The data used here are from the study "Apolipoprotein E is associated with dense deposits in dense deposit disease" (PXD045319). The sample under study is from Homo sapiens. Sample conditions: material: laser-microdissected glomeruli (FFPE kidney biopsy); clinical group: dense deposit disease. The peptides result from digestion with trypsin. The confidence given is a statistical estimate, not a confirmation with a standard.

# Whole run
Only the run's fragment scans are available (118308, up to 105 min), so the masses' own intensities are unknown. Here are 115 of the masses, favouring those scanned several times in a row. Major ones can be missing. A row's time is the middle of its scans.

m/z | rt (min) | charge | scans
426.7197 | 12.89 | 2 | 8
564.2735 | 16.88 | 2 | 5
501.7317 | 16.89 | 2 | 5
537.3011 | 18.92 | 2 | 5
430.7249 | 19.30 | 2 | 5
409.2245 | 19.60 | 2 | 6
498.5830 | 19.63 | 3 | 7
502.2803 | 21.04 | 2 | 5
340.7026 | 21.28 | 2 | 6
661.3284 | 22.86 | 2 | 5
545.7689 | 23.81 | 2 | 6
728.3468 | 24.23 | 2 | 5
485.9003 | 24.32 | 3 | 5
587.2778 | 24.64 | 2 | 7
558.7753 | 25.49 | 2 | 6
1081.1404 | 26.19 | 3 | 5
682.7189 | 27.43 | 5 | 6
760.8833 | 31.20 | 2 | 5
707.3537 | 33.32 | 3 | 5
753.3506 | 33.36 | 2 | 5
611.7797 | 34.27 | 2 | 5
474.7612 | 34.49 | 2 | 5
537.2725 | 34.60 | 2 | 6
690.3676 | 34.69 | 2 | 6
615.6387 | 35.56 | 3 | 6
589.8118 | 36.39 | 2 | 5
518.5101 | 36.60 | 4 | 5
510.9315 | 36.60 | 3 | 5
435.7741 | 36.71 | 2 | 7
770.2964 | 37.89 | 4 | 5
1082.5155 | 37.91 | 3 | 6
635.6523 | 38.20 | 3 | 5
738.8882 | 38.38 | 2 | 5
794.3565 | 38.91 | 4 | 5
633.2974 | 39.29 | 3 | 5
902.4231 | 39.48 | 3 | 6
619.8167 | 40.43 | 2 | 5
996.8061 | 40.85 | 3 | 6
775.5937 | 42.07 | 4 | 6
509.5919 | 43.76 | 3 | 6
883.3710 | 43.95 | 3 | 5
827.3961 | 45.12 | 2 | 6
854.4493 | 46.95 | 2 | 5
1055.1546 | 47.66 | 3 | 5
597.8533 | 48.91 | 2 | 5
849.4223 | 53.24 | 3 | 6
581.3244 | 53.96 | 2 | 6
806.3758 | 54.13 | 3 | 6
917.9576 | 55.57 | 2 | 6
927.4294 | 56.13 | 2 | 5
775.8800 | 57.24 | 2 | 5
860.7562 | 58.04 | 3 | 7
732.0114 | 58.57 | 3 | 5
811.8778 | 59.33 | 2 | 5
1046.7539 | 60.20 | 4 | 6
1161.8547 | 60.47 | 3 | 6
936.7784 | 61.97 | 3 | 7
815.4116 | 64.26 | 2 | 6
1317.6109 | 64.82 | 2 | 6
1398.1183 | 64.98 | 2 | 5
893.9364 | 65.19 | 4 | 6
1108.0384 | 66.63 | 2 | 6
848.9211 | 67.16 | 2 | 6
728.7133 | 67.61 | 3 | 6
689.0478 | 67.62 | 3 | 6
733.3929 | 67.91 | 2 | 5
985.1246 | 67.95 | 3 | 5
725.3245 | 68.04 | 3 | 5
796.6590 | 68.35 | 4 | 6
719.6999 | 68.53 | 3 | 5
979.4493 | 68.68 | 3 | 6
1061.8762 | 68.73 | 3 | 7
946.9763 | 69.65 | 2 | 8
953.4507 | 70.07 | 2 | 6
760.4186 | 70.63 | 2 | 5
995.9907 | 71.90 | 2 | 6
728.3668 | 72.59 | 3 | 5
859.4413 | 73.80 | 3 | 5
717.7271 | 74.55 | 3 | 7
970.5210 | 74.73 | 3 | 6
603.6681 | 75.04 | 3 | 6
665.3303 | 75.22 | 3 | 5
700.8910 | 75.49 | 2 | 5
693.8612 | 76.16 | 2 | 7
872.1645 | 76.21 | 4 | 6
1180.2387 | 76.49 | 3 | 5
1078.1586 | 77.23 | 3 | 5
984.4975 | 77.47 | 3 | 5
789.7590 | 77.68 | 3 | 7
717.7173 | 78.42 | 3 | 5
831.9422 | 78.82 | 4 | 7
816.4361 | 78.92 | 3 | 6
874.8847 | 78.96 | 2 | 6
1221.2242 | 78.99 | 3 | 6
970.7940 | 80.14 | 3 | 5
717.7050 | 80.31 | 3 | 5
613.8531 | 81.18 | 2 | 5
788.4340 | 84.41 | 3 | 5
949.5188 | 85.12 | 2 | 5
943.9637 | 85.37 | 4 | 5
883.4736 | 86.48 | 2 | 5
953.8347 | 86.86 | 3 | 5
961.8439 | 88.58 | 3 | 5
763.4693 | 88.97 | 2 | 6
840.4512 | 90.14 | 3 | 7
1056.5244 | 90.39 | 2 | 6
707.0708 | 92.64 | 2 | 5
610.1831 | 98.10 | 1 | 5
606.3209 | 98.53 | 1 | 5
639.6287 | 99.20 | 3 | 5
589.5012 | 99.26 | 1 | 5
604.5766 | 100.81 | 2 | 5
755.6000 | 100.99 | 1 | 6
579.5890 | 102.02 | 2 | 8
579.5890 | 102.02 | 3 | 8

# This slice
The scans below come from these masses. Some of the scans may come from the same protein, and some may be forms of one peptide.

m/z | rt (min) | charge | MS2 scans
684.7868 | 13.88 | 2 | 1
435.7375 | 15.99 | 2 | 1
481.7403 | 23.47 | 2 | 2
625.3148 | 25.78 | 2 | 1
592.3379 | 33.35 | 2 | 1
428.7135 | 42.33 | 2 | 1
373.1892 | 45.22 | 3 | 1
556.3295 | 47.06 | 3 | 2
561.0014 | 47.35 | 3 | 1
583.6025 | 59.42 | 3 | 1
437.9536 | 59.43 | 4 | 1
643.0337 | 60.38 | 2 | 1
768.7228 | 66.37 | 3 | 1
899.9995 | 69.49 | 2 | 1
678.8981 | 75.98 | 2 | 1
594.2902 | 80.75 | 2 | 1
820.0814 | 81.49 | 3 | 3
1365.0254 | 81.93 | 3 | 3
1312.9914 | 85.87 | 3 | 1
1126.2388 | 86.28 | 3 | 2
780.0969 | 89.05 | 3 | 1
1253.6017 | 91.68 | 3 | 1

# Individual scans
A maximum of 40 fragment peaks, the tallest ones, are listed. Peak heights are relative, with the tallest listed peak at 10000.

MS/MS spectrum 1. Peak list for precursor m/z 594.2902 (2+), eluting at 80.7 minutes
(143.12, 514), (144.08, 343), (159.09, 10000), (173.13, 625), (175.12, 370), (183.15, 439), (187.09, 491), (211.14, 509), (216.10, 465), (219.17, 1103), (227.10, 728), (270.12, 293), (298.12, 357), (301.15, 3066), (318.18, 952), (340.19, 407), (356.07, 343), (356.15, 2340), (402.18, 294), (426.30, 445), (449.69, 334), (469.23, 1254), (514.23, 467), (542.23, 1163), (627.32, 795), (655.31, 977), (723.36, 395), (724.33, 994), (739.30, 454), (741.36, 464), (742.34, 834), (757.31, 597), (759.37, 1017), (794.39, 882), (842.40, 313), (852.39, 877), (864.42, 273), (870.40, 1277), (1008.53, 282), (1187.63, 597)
Likeliest peptide: LPEEWSQWL
Reliability: 99%
Protein: Heat shock protein beta-1 (HSPB1, P04792)
What each peak is: 159.09 -> imm. W; 183.15 -> a2; 211.14 -> b2; 216.10 -> internal SQ; 227.10 -> internal PE; 318.18 -> y2; 340.19 -> b3; 356.15 -> internal PEE; 402.18 -> internal WSQ; 469.23 -> b4; 542.23 -> internal PEEW; 627.32 -> a5; 655.31 -> b5; 724.33 -> b6-18; 742.34 -> b6; 757.31 -> internal PEEWSQ; 842.40 -> a7; 852.39 -> b7-18; 870.40 -> b7

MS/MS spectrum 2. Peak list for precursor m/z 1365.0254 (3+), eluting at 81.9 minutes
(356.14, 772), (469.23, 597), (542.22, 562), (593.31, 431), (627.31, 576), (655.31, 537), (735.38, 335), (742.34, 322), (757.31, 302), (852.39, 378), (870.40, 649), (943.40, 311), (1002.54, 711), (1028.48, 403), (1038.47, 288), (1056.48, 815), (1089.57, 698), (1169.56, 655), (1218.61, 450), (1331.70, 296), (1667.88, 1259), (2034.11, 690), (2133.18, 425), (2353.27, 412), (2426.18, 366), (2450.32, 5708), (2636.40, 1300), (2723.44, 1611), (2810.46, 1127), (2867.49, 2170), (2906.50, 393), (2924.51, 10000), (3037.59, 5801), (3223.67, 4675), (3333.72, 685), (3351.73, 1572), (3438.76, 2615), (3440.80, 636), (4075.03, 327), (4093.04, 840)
Compared with scan 1, this peptide measures about 2905.49 Da heavier. Shared peaks include scan 1's b4, b5, b6 and b7. Moved by the same mass: that scan's y2 to 3223.67 (y31 here).
Likeliest peptide: LPEEWSQWLGGSSWPGYVRPLPPAAIESPAVAAPAYSR
Reliability: 99%
Protein: Heat shock protein beta-1 (HSPB1, P04792)
What each peak is: 356.14 -> internal PEE; 469.23 -> b4; 542.22 -> internal PEEW; 593.31 -> y5; 627.31 -> a5; 655.31 -> b5; 735.38 -> y7; 742.34 -> b6; 757.31 -> internal PEEWSQ; 852.39 -> b7-18; 870.40 -> b7; 1002.54 -> y10; 1028.48 -> a8; 1038.47 -> b8-18; 1056.48 -> b8; 1089.57 -> y11; 1169.56 -> b9; 1218.61 -> y12; 1331.70 -> y13; 1667.88 -> y17; 2034.11 -> y20; 2133.18 -> y21; 2353.27 -> y23; 2426.18 -> b21; 2450.32 -> y24; 2636.40 -> y25; 2723.44 -> y26; 2810.46 -> y27; 2867.49 -> y28; 2906.50 -> y29-18; 2924.51 -> y29; 3037.59 -> y30; 3223.67 -> y31; 3333.72 -> y32-18; 3351.73 -> y32; 3438.76 -> y33

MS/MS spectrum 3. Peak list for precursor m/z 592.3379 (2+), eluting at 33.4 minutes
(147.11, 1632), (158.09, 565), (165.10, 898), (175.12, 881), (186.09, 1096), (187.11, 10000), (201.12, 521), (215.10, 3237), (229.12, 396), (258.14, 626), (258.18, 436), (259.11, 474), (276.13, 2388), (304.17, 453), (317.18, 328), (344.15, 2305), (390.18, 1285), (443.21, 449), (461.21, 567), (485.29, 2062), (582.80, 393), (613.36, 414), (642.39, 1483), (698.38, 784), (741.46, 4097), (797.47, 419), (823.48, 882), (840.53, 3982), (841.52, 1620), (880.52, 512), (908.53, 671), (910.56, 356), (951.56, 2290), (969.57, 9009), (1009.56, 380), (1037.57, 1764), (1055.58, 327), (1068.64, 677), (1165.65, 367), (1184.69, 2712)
Likeliest peptide: DVEVVRPLEK
Reliability: 99%
Protein: Nestin (NES, P48681)
What each peak is: 147.11 -> y1; 187.11 -> a2; 201.12 -> internal VE-28; 215.10 -> b2; 229.12 -> internal VE; 258.14 -> y2-18; 344.15 -> b3; 443.21 -> b4; 485.29 -> y8(2+); 642.39 -> y5; 698.38 -> b6; 741.46 -> y6; 840.53 -> y7; 880.52 -> a8; 908.53 -> b8; 951.56 -> y8-18; 969.57 -> y8; 1009.56 -> a9; 1037.57 -> b9; 1068.64 -> y9

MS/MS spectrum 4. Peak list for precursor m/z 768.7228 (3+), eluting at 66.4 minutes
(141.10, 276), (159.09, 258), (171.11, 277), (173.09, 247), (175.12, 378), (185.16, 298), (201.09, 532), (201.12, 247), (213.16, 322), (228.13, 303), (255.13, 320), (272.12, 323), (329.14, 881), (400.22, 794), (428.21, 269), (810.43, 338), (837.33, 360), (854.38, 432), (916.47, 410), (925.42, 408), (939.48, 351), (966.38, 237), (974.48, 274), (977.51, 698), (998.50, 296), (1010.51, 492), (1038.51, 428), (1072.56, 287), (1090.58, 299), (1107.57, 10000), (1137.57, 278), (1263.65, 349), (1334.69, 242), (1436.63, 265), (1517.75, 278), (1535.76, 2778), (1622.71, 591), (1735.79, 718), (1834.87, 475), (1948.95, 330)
Likeliest peptide: LGSVLVLWDINKEGNEETC[Carbamidomethyl]K
Reliability: 90%
Protein: Epidermal retinol dehydrogenase 2 (SDR16C5, Q8N3Y7)
What each peak is: 159.09 -> imm. W; 171.11 -> b2; 837.33 -> y7; 966.38 -> y8; 974.48 -> y16(2+); 1436.63 -> y12; 1622.71 -> y13; 1735.79 -> y14; 1834.87 -> y15

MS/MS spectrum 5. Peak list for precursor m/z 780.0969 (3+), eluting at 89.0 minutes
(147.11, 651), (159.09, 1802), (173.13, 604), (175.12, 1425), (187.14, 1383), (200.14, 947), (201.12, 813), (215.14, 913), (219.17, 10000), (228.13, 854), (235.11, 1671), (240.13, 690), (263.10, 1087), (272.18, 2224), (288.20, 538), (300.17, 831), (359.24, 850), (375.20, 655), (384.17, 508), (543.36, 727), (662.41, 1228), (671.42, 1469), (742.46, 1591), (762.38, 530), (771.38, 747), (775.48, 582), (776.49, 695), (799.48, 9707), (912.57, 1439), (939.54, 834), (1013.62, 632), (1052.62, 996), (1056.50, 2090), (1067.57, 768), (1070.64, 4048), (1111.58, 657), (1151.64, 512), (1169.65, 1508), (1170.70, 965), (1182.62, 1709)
Likeliest peptide: WLSSPEALDGIVGTLGAQALALR
Reliability: 99%
Protein: Exocyst complex component 3-like protein 2 (EXOC3L2, Q2M3D2)
What each peak is: 159.09 -> imm. W; 173.13 -> internal LS-28; 175.12 -> y1; 187.14 -> internal TL-28; 201.12 -> internal LS; 215.14 -> internal TL; 272.18 -> a2; 288.20 -> y2; 300.17 -> b2; 359.24 -> y3; 543.36 -> y5; 671.42 -> y6; 742.46 -> y7; 771.38 -> b7; 799.48 -> y8; 912.57 -> y9; 1013.62 -> y10; 1052.62 -> y11-18; 1056.50 -> b10; 1070.64 -> y11; 1169.65 -> precursor(2+)

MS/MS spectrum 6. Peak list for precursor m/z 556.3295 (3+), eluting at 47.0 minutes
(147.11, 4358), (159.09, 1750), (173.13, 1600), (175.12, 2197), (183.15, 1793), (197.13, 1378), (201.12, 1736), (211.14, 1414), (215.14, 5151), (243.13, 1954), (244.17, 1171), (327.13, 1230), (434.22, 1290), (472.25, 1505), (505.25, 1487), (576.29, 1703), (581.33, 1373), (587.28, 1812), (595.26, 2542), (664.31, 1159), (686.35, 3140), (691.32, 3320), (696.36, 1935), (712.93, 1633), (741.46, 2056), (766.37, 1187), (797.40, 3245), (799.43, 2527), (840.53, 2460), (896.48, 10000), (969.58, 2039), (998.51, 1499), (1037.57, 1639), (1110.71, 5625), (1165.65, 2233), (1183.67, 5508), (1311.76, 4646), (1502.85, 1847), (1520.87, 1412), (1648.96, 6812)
Relative to scan 3, the neutral mass is about 483.31 Da heavier. The peaks in common include scan 3's y1, y6, y7 and y8. Shifted by that mass: that scan's b9 to 1520.87 (b13 here).
Likeliest peptide: ELLKDVEVVRPLEK
Reliability: 99%
Protein: Nestin (NES, P48681)
What each peak is: 147.11 -> y1; 215.14 -> a2; 243.13 -> b2; 581.33 -> b5-18; 712.93 -> y12(2+); 741.46 -> y6; 840.53 -> y7; 969.58 -> y8; 1165.65 -> y10-18; 1183.67 -> y10; 1311.76 -> y11; 1502.85 -> b13-18; 1520.87 -> b13
Another precursor seems to contribute: DWHGVPGQVDAAMAGR (3+, m/z 556.26): 175.12 -> y1; 434.22 -> y4; 505.25 -> y5; 576.29 -> y6; 691.32 -> y7

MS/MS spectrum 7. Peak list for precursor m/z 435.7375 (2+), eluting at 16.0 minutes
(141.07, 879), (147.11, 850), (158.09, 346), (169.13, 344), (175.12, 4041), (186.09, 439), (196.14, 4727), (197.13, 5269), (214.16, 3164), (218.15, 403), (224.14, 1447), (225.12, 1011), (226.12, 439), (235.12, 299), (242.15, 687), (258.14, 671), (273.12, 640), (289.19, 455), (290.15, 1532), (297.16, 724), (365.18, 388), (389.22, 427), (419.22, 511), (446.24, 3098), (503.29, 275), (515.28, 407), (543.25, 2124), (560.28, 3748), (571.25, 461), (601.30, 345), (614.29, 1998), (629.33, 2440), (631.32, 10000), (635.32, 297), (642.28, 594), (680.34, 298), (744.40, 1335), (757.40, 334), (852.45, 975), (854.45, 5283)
Likeliest peptide: QLGGPEAAK
Reliability: 99%
Protein: Heat shock protein beta-1 (HSPB1, P04792)
What each peak is: 147.11 -> y1; 214.16 -> a2; 218.15 -> y2; 224.14 -> b2-18; 225.12 -> b2-17; 242.15 -> b2; 258.14 -> y5(2+); 289.19 -> y3; 515.28 -> y5; 629.33 -> y7; 635.32 -> b7-18

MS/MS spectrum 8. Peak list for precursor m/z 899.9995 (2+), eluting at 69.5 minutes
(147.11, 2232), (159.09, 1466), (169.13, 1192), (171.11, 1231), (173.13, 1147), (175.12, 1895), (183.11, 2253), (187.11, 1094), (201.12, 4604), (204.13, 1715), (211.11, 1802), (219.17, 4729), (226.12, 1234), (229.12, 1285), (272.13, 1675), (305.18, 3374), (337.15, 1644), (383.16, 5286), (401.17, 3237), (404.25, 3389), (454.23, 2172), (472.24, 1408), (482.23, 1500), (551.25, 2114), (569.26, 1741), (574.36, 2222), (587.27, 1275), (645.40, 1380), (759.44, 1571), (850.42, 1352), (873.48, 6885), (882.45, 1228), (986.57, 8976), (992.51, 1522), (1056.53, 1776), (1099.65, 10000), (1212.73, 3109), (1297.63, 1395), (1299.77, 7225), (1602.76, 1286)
Likeliest peptide: EVGDVSILINNAGIVTGK
Reliability: 99%
Protein: Epidermal retinol dehydrogenase 2 (SDR16C5, Q8N3Y7)
What each peak is: 147.11 -> y1; 171.11 -> internal GI; 187.11 -> y2-17; 201.12 -> a2; 204.13 -> y2; 211.11 -> b2-18; 229.12 -> b2; 272.13 -> internal VGD; 305.18 -> y3; 383.16 -> b4-18; 401.17 -> b4; 404.25 -> y4; 482.23 -> b5-18; 569.26 -> b6-18; 574.36 -> y6; 587.27 -> b6; 645.40 -> y7; 759.44 -> y8; 873.48 -> y9; 986.57 -> y10; 1099.65 -> y11; 1212.73 -> y12; 1299.77 -> y13

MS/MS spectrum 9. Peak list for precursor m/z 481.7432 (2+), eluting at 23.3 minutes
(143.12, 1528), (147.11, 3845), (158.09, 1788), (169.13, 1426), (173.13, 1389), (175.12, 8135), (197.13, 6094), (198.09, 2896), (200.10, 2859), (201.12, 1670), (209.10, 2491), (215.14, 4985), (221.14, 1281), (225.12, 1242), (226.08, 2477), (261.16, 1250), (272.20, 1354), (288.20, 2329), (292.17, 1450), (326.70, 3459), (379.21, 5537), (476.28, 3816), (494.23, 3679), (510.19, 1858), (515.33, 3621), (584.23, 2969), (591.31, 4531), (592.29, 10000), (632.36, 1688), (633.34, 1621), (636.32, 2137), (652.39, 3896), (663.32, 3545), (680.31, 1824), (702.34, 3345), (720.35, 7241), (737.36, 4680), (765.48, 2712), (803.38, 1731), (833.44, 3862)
Likeliest peptide: ELEDSTLR
Reliability: 99%
Protein: Plectin (PLEC, Q15149)
What each peak is: 158.09 -> y1-17; 175.12 -> y1; 215.14 -> a2; 225.12 -> b2-18; 288.20 -> y2; 476.28 -> y4; 591.31 -> y5; 702.34 -> y6-18; 720.35 -> y6; 833.44 -> y7

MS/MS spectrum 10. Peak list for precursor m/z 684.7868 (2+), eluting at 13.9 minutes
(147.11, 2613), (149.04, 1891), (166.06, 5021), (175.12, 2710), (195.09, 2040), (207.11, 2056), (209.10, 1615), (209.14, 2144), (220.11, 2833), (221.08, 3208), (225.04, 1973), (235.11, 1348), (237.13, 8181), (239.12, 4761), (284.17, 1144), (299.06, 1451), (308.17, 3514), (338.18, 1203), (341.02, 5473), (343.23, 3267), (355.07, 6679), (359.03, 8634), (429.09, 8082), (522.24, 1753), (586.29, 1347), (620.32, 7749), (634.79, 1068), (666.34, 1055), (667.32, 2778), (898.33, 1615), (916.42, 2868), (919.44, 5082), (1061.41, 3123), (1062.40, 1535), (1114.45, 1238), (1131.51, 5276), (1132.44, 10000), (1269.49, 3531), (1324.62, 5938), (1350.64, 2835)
Likeliest peptide: VHAYTC[Carbamidomethyl]DC[Carbamidomethyl]SQK
Reliability: 99%
Protein: Epidermal retinol dehydrogenase 2 (SDR16C5, Q8N3Y7)
What each peak is: 147.11 -> y1; 209.14 -> a2; 237.13 -> b2; 308.17 -> b3; 522.24 -> y4; 898.33 -> y7; 1061.41 -> y8; 1132.44 -> y9; 1269.49 -> y10

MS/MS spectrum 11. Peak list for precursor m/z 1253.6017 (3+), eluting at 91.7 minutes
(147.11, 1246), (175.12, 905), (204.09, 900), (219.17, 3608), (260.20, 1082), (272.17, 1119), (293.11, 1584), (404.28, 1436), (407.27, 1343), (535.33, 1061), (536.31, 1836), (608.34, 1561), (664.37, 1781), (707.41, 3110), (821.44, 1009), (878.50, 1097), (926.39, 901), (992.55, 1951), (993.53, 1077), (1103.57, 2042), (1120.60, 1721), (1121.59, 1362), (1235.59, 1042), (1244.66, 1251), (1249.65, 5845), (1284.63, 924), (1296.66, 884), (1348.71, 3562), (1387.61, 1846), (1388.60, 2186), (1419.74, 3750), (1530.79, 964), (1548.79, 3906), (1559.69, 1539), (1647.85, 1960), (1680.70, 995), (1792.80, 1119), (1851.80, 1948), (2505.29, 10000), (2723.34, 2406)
Likeliest peptide: ATPPQIVNGDQYCGDYELFVEAVEQNTLQEFLK
Reliability: 99%
Protein: SH3 domain-binding glutamic acid-rich-like protein 3 (SH3BGRL3, Q9H299)
What each peak is: 147.11 -> y1; 260.20 -> y2; 293.11 -> internal YE; 407.27 -> y3; 535.33 -> internal PPQIV; 536.31 -> y4; 608.34 -> b6; 664.37 -> y5; 707.41 -> b7; 821.44 -> b8; 878.50 -> y7; 992.55 -> y8; 1103.57 -> y9-17; 1120.60 -> y9; 1249.65 -> y10; 1284.63 -> b12; 1348.71 -> y11; 1387.61 -> b13; 1419.74 -> y12; 1530.79 -> y13-18; 1548.79 -> y13; 1559.69 -> b15; 1647.85 -> y14; 1851.80 -> b17

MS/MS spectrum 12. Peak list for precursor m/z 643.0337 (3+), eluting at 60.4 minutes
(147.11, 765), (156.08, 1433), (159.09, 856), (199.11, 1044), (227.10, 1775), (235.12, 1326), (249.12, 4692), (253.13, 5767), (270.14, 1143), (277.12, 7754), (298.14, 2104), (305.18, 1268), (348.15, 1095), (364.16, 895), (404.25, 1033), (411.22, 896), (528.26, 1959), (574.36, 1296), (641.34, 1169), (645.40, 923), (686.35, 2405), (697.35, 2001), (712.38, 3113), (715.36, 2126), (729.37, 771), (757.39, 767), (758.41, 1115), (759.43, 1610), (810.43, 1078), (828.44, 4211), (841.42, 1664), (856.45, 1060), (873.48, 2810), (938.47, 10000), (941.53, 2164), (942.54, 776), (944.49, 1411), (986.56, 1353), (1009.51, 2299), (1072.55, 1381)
Compared with scan 8, this peptide measures about 128.09 Da heavier. The peaks in common include that scan's y1, y3, y4, y6, y7, y8, y9 and y10. Moved by the same mass: that scan's b6 to 715.36 (b7 here).
Likeliest peptide: KEVGDVSILINNAGIVTGK
Reliability: 99%
Protein: Epidermal retinol dehydrogenase 2 (SDR16C5, Q8N3Y7)
What each peak is: 147.11 -> y1; 199.11 -> b4-17(2+); 305.18 -> y3; 404.25 -> y4; 574.36 -> y6; 645.40 -> y7; 697.35 -> b7-18; 715.36 -> b7; 759.43 -> y8; 810.43 -> b8-18; 828.44 -> b8; 856.45 -> y9-17; 873.48 -> y9; 941.53 -> b9; 986.56 -> y10

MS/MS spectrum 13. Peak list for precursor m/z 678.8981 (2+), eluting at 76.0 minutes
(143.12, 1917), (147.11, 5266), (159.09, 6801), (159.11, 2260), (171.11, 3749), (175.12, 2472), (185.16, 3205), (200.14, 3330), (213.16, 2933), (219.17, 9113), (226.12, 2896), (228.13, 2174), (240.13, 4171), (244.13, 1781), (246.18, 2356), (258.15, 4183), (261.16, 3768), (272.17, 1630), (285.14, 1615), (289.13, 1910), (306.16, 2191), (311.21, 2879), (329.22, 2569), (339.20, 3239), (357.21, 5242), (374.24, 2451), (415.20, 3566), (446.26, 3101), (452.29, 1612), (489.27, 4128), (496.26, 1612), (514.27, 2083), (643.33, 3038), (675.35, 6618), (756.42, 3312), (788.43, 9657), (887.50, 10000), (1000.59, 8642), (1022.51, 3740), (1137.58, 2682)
Compared with scan 4, the neutral mass is about 947.36 Da lighter. Recurring here: that scan's b2. Shifted by that mass: that scan's y12 to 489.27 (y4 here), y13 to 675.35 (y5 here), y14 to 788.43 (y6 here), y15 to 887.50 (y7 here).
Likeliest peptide: LGSVLVLWDINK
Reliability: 99%
Protein: Epidermal retinol dehydrogenase 2 (SDR16C5, Q8N3Y7)
What each peak is: 143.12 -> a2; 147.11 -> y1; 159.09 -> imm. W; 171.11 -> b2; 185.16 -> internal VL-28; 200.14 -> internal IN-28; 213.16 -> internal VL; 228.13 -> internal IN; 240.13 -> b3-18; 244.13 -> y2-17; 258.15 -> b3; 261.16 -> y2; 329.22 -> a4; 339.20 -> b4-18; 357.21 -> b4; 374.24 -> y3; 415.20 -> internal LWD; 452.29 -> b5-18; 489.27 -> y4; 514.27 -> internal VLWD; 675.35 -> y5; 788.43 -> y6; 887.50 -> y7; 1000.59 -> y8

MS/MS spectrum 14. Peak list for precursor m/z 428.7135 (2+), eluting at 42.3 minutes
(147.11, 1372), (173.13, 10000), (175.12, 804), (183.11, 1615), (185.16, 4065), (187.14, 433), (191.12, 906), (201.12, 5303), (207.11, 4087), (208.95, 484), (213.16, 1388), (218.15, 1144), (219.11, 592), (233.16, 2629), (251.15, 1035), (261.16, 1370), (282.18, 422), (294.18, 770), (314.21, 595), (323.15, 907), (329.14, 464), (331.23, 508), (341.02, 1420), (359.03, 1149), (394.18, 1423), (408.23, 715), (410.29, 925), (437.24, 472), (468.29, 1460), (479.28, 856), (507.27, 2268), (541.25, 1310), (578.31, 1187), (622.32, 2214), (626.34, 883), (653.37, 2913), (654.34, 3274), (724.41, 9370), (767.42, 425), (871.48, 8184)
Likeliest peptide: SFDVNFK
Reliability: 55%
Other possibilities: something unlisted (confidence 45%)
Protein: Epidermal retinol dehydrogenase 2 (SDR16C5, Q8N3Y7), if the peptide is right
What each peak is: 147.11 -> y1; 207.11 -> a2; 294.18 -> y2; 408.23 -> y3; 622.32 -> y5

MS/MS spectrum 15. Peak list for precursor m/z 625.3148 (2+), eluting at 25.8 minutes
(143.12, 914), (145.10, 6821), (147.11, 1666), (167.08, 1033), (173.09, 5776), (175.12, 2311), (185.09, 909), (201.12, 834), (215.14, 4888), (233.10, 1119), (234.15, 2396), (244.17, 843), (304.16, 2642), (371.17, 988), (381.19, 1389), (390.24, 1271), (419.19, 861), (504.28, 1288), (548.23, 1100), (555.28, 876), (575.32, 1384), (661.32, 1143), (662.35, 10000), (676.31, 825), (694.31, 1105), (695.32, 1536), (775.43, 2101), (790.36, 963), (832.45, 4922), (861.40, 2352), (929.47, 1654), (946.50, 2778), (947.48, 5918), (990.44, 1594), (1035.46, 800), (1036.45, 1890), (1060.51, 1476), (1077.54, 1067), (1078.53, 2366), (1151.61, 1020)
Likeliest peptide: TAMNGISANGVSK
Reliability: 99%
Protein: Very long chain fatty acid elongase 4 (ELOVL4, Q9GZR5)
What each peak is: 145.10 -> a2; 147.11 -> y1; 173.09 -> b2; 201.12 -> internal IS; 234.15 -> y2; 390.24 -> y4; 504.28 -> y5; 575.32 -> y6; 662.35 -> y7; 775.43 -> y8; 832.45 -> y9; 929.47 -> y10-17; 946.50 -> y10; 1060.51 -> y11-17; 1077.54 -> y11

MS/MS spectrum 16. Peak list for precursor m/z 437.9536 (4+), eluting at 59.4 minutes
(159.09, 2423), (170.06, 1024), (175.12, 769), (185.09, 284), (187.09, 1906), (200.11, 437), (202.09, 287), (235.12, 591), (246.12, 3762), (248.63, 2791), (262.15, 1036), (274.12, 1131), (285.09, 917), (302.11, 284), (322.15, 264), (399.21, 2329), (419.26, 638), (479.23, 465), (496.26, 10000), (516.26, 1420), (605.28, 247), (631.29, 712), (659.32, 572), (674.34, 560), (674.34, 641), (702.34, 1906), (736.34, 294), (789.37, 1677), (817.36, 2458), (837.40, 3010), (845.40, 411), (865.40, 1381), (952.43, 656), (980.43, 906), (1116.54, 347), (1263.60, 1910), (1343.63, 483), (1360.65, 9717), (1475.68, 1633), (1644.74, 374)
Likeliest peptide: SWDPFRDWYPHSR
Reliability: 98%
Protein: Heat shock protein beta-1 (HSPB1, P04792)
What each peak is: 159.09 -> imm. W; 175.12 -> y1; 200.11 -> y3(2+); 235.12 -> internal PH; 246.12 -> a2; 248.63 -> y4(2+); 262.15 -> y2; 274.12 -> b2; 302.11 -> internal WD; 322.15 -> internal PHS; 399.21 -> y3; 479.23 -> y4-17; 496.26 -> y4; 516.26 -> internal DPFR; 605.28 -> internal FRDW; 659.32 -> y5; 702.34 -> internal PFRDW; 789.37 -> b6; 845.40 -> y6; 865.40 -> internal PFRDWY; 1116.54 -> y8; 1263.60 -> y9; 1343.63 -> y10-17; 1360.65 -> y10; 1475.68 -> y11; 1644.74 -> y12-17

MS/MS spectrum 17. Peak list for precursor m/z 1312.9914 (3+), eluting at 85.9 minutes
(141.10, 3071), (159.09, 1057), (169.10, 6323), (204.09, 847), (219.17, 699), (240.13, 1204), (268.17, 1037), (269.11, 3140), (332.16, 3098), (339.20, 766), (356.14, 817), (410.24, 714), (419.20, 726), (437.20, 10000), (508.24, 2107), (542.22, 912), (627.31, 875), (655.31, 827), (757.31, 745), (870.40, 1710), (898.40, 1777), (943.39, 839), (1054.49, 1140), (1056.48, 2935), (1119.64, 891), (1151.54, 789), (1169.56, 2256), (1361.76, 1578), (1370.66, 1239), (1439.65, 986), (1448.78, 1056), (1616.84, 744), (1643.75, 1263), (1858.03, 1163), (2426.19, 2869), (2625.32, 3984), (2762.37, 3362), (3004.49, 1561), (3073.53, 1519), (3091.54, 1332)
Against scan 2, this peptide measures about 156.10 Da lighter. Recurring here: scan 2's b5, b7, b8, b9 and b21. Moved by the same mass: that scan's y5 to 437.20 (y4 here).
Likeliest peptide: LPEEWSQWLGGSSWPGYVRPLPPAAIESPAVAAPAYS
Reliability: 90%
Protein: Heat shock protein beta-1 (HSPB1, P04792)
What each peak is: 141.10 -> internal PA-28; 159.09 -> imm. W; 169.10 -> internal PA; 240.13 -> internal PAA; 268.17 -> internal PAV; 269.11 -> y2; 332.16 -> internal PAY; 339.20 -> internal PAVA; 356.14 -> internal PEE; 410.24 -> internal PAVAA; 419.20 -> y4-18; 437.20 -> y4; 508.24 -> y5; 542.22 -> internal PEEW; 627.31 -> a5; 655.31 -> b5; 757.31 -> internal PEEWSQ; 870.40 -> b7; 1056.48 -> b8; 1151.54 -> b9-18; 1169.56 -> b9; 1439.65 -> b13-18; 1643.75 -> b14; 2426.19 -> b21; 2762.37 -> b25; 3004.49 -> b27; 3073.53 -> b28-18; 3091.54 -> b28

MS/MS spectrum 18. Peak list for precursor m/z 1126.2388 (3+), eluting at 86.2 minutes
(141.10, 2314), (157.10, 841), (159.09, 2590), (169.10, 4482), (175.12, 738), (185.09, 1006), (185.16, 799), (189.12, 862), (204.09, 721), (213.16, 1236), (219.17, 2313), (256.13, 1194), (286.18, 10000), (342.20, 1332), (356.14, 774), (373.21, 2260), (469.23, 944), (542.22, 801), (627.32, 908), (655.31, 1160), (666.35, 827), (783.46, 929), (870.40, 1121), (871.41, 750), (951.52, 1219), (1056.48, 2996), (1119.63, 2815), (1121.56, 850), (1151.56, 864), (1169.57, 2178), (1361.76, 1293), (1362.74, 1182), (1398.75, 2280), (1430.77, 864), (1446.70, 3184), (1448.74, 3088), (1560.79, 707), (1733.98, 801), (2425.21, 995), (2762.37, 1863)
Against scan 17, the neutral mass is about 560.26 Da lighter. Shared peaks include that scan's b5, b7, b8, b9 and b25.
Likeliest peptide: LPEEWSQWLGGSSWPGYVRPLPPAAIESPAV
Reliability: 90%
Protein: Heat shock protein beta-1 (HSPB1, P04792)
What each peak is: 141.10 -> internal PA-28; 157.10 -> internal SP-28; 159.09 -> imm. W; 169.10 -> internal PA; 185.09 -> internal SP; 189.12 -> y2; 256.13 -> internal SPA; 286.18 -> y3; 356.14 -> internal PEE; 373.21 -> y4; 469.23 -> b4; 542.22 -> internal PEEW; 655.31 -> b5; 870.40 -> b7; 951.52 -> y10; 1056.48 -> b8; 1151.56 -> b9-18; 1169.57 -> b9; 2762.37 -> b25

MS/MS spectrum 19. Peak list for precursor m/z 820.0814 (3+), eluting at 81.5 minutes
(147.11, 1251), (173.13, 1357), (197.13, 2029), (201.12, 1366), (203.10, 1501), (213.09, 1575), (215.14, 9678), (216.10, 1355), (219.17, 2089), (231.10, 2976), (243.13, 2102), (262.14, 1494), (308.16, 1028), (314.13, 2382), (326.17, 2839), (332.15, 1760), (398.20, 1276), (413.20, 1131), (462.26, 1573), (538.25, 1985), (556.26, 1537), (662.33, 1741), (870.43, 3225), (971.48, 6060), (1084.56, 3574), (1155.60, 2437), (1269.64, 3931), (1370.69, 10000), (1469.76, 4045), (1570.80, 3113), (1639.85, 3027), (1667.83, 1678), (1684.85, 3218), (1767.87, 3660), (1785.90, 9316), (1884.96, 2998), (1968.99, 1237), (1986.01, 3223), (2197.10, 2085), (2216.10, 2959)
Likeliest peptide: EITETVTNTVTNAITHAAESLDK
Reliability: 98%
Protein: Protein FAM25A (FAM25A, B3EWG3)
What each peak is: 147.11 -> y1; 173.13 -> internal TV-28; 201.12 -> internal TV; 203.10 -> internal TE-28; 213.09 -> internal TE-18; 215.14 -> a2; 216.10 -> internal TN; 231.10 -> internal TE; 243.13 -> b2; 262.14 -> y2; 314.13 -> internal TET-18; 326.17 -> b3-18; 332.15 -> internal TET; 462.26 -> y4; 556.26 -> b5-18; 662.33 -> y6; 870.43 -> y8; 971.48 -> y9; 1084.56 -> y10; 1155.60 -> y11; 1269.64 -> y12; 1370.69 -> y13; 1469.76 -> y14; 1570.80 -> y15; 1667.83 -> y16-17; 1684.85 -> y16; 1767.87 -> y17-18; 1785.90 -> y17; 1884.96 -> y18; 1968.99 -> y19-17; 1986.01 -> y19; 2197.10 -> b21; 2216.10 -> y21

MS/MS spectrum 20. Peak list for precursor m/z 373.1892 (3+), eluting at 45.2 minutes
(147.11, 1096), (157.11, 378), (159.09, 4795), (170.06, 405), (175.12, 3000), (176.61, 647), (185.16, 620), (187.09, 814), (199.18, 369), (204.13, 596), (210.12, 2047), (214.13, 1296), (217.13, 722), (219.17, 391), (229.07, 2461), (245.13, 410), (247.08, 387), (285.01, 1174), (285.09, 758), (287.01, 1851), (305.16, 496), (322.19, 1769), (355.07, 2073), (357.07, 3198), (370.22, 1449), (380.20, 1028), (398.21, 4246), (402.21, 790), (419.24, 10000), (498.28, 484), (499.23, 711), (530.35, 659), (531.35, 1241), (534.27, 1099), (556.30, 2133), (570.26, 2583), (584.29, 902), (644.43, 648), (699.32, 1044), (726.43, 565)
Likeliest peptide: RGPSWDPFR
Reliability: 99%
Protein: Heat shock protein beta-1 (HSPB1, P04792)
What each peak is: 157.11 -> y1-18; 159.09 -> imm. W; 175.12 -> y1; 210.12 -> y3(2+); 214.13 -> b2; 217.13 -> internal PF-28; 245.13 -> internal PF; 305.16 -> y2-17; 322.19 -> y2; 370.22 -> a4; 380.20 -> b4-18; 398.21 -> b4; 402.21 -> y3-17; 419.24 -> y3; 534.27 -> y4; 556.30 -> a5; 584.29 -> b5; 699.32 -> b6

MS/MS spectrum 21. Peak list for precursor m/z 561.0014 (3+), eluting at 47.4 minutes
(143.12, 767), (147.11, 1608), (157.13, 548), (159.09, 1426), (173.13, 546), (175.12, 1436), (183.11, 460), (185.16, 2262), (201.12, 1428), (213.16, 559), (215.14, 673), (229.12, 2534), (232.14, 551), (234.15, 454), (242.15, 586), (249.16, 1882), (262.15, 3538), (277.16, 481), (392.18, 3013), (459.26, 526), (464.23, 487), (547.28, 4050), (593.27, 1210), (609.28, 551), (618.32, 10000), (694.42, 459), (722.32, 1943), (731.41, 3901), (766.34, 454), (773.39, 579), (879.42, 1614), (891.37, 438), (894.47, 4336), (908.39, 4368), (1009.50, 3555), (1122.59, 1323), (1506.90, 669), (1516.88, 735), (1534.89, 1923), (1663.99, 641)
Likeliest peptide: unassigned

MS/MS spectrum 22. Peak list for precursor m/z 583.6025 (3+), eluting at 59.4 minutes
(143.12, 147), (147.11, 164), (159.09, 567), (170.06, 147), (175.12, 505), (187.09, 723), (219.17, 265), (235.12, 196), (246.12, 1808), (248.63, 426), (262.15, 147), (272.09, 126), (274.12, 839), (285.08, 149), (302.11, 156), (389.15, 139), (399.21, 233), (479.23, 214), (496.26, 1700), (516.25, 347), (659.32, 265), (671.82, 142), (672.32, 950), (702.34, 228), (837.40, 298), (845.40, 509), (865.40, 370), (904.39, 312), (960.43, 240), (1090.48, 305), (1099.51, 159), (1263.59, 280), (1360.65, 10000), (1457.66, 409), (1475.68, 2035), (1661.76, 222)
The same neutral mass as scan 16, in a different charge state and at about the same time. Shared peaks include scan 16's y3, y4, y4(2+), y5, y6, y9, y10 and y11.
Likeliest peptide: SWDPFRDWYPHSR
Reliability: 99%
Protein: Heat shock protein beta-1 (HSPB1, P04792)
What each peak is: 159.09 -> imm. W; 175.12 -> y1; 235.12 -> internal PH; 246.12 -> a2; 248.63 -> y4(2+); 262.15 -> y2; 274.12 -> b2; 302.11 -> internal WD; 389.15 -> b3; 399.21 -> y3; 479.23 -> y4-17; 496.26 -> y4; 516.25 -> internal DPFR; 659.32 -> y5; 671.82 -> y10-18(2+); 672.32 -> y10-17(2+); 702.34 -> internal PFRDW; 845.40 -> y6; 865.40 -> internal PFRDWY; 904.39 -> b7; 960.43 -> y7; 1090.48 -> b8; 1099.51 -> y8-17; 1263.59 -> y9; 1360.65 -> y10; 1457.66 -> y11-18; 1475.68 -> y11; 1661.76 -> y12

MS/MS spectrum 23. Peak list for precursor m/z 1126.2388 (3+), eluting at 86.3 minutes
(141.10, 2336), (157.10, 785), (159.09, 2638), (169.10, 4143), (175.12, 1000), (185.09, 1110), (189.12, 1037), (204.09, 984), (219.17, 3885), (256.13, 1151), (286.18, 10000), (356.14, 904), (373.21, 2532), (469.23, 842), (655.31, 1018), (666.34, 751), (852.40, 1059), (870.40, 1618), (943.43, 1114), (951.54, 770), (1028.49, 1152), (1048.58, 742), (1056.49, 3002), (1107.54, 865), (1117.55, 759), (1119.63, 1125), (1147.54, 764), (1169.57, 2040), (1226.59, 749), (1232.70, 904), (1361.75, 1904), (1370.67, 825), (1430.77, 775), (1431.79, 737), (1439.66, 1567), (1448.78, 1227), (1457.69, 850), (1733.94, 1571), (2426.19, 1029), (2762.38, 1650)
Same precursor as scan 18 and at about the same time. The peaks in common include that scan's b5, b7, b8, b9, b25, y2, y3 and y4.
Likeliest peptide: LPEEWSQWLGGSSWPGYVRPLPPAAIESPAV
Reliability: 90%
Protein: Heat shock protein beta-1 (HSPB1, P04792)
What each peak is: 141.10 -> internal PA-28; 157.10 -> internal SP-28; 159.09 -> imm. W; 169.10 -> internal PA; 185.09 -> internal SP; 189.12 -> y2; 256.13 -> internal SPA; 286.18 -> y3; 356.14 -> internal PEE; 373.21 -> y4; 469.23 -> b4; 655.31 -> b5; 852.40 -> b7-18; 870.40 -> b7; 1028.49 -> a8; 1056.49 -> b8; 1169.57 -> b9; 1226.59 -> b10; 1439.66 -> b13-18; 1457.69 -> b13; 1733.94 -> y17; 2426.19 -> b21; 2762.38 -> b25

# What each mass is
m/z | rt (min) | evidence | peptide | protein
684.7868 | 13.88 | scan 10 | VHAYTC[Carbamidomethyl]DC[Carbamidomethyl]SQK | SDR16C5
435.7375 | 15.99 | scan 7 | QLGGPEAAK | HSPB1
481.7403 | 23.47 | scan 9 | ELEDSTLR | PLEC
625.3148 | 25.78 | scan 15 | TAMNGISANGVSK | ELOVL4
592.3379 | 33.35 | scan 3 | DVEVVRPLEK | NES
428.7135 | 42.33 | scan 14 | SFDVNFK (uncertain) | SDR16C5, if the peptide is right
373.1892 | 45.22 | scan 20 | RGPSWDPFR | HSPB1
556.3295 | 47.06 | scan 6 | ELLKDVEVVRPLEK | NES
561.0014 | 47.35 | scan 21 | unlabelled | -
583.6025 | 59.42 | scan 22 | SWDPFRDWYPHSR | HSPB1
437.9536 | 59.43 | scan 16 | SWDPFRDWYPHSR | HSPB1
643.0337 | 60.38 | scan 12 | KEVGDVSILINNAGIVTGK | SDR16C5
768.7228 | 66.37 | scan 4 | LGSVLVLWDINKEGNEETC[Carbamidomethyl]K | SDR16C5
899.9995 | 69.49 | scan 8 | EVGDVSILINNAGIVTGK | SDR16C5
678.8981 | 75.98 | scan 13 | LGSVLVLWDINK | SDR16C5
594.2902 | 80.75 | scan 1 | LPEEWSQWL | HSPB1
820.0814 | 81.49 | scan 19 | EITETVTNTVTNAITHAAESLDK | FAM25A
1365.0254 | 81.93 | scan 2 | LPEEWSQWLGGSSWPGYVRPLPPAAIESPAVAAPAYSR | HSPB1
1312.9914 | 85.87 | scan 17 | LPEEWSQWLGGSSWPGYVRPLPPAAIESPAVAAPAYS | HSPB1
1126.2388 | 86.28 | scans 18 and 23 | LPEEWSQWLGGSSWPGYVRPLPPAAIESPAV | HSPB1
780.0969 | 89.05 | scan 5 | WLSSPEALDGIVGTLGAQALALR | EXOC3L2
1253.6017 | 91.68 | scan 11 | ATPPQIVNGDQYCGDYELFVEAVEQNTLQEFLK | SH3BGRL3

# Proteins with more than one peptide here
- Scans 1, 2, 7, 16, 17, 18, 20, 22 and 23: 7 peptides of Heat shock protein beta-1 (HSPB1, P04792). These scans cover residues 12-27, 38-75 and 190-198 of its 205 residues.
- Scans 3 and 6: 2 peptides of Nestin (NES, P48681). These scans cover residues 595-608 of its 1621 residues.
- Scans 4, 8, 10, 12 and 13: 5 peptides of Epidermal retinol dehydrogenase 2 (SDR16C5, Q8N3Y7). These scans cover residues 63-82, 92-102 and 114-132 of its 309 residues. Scan 14 may belong here too.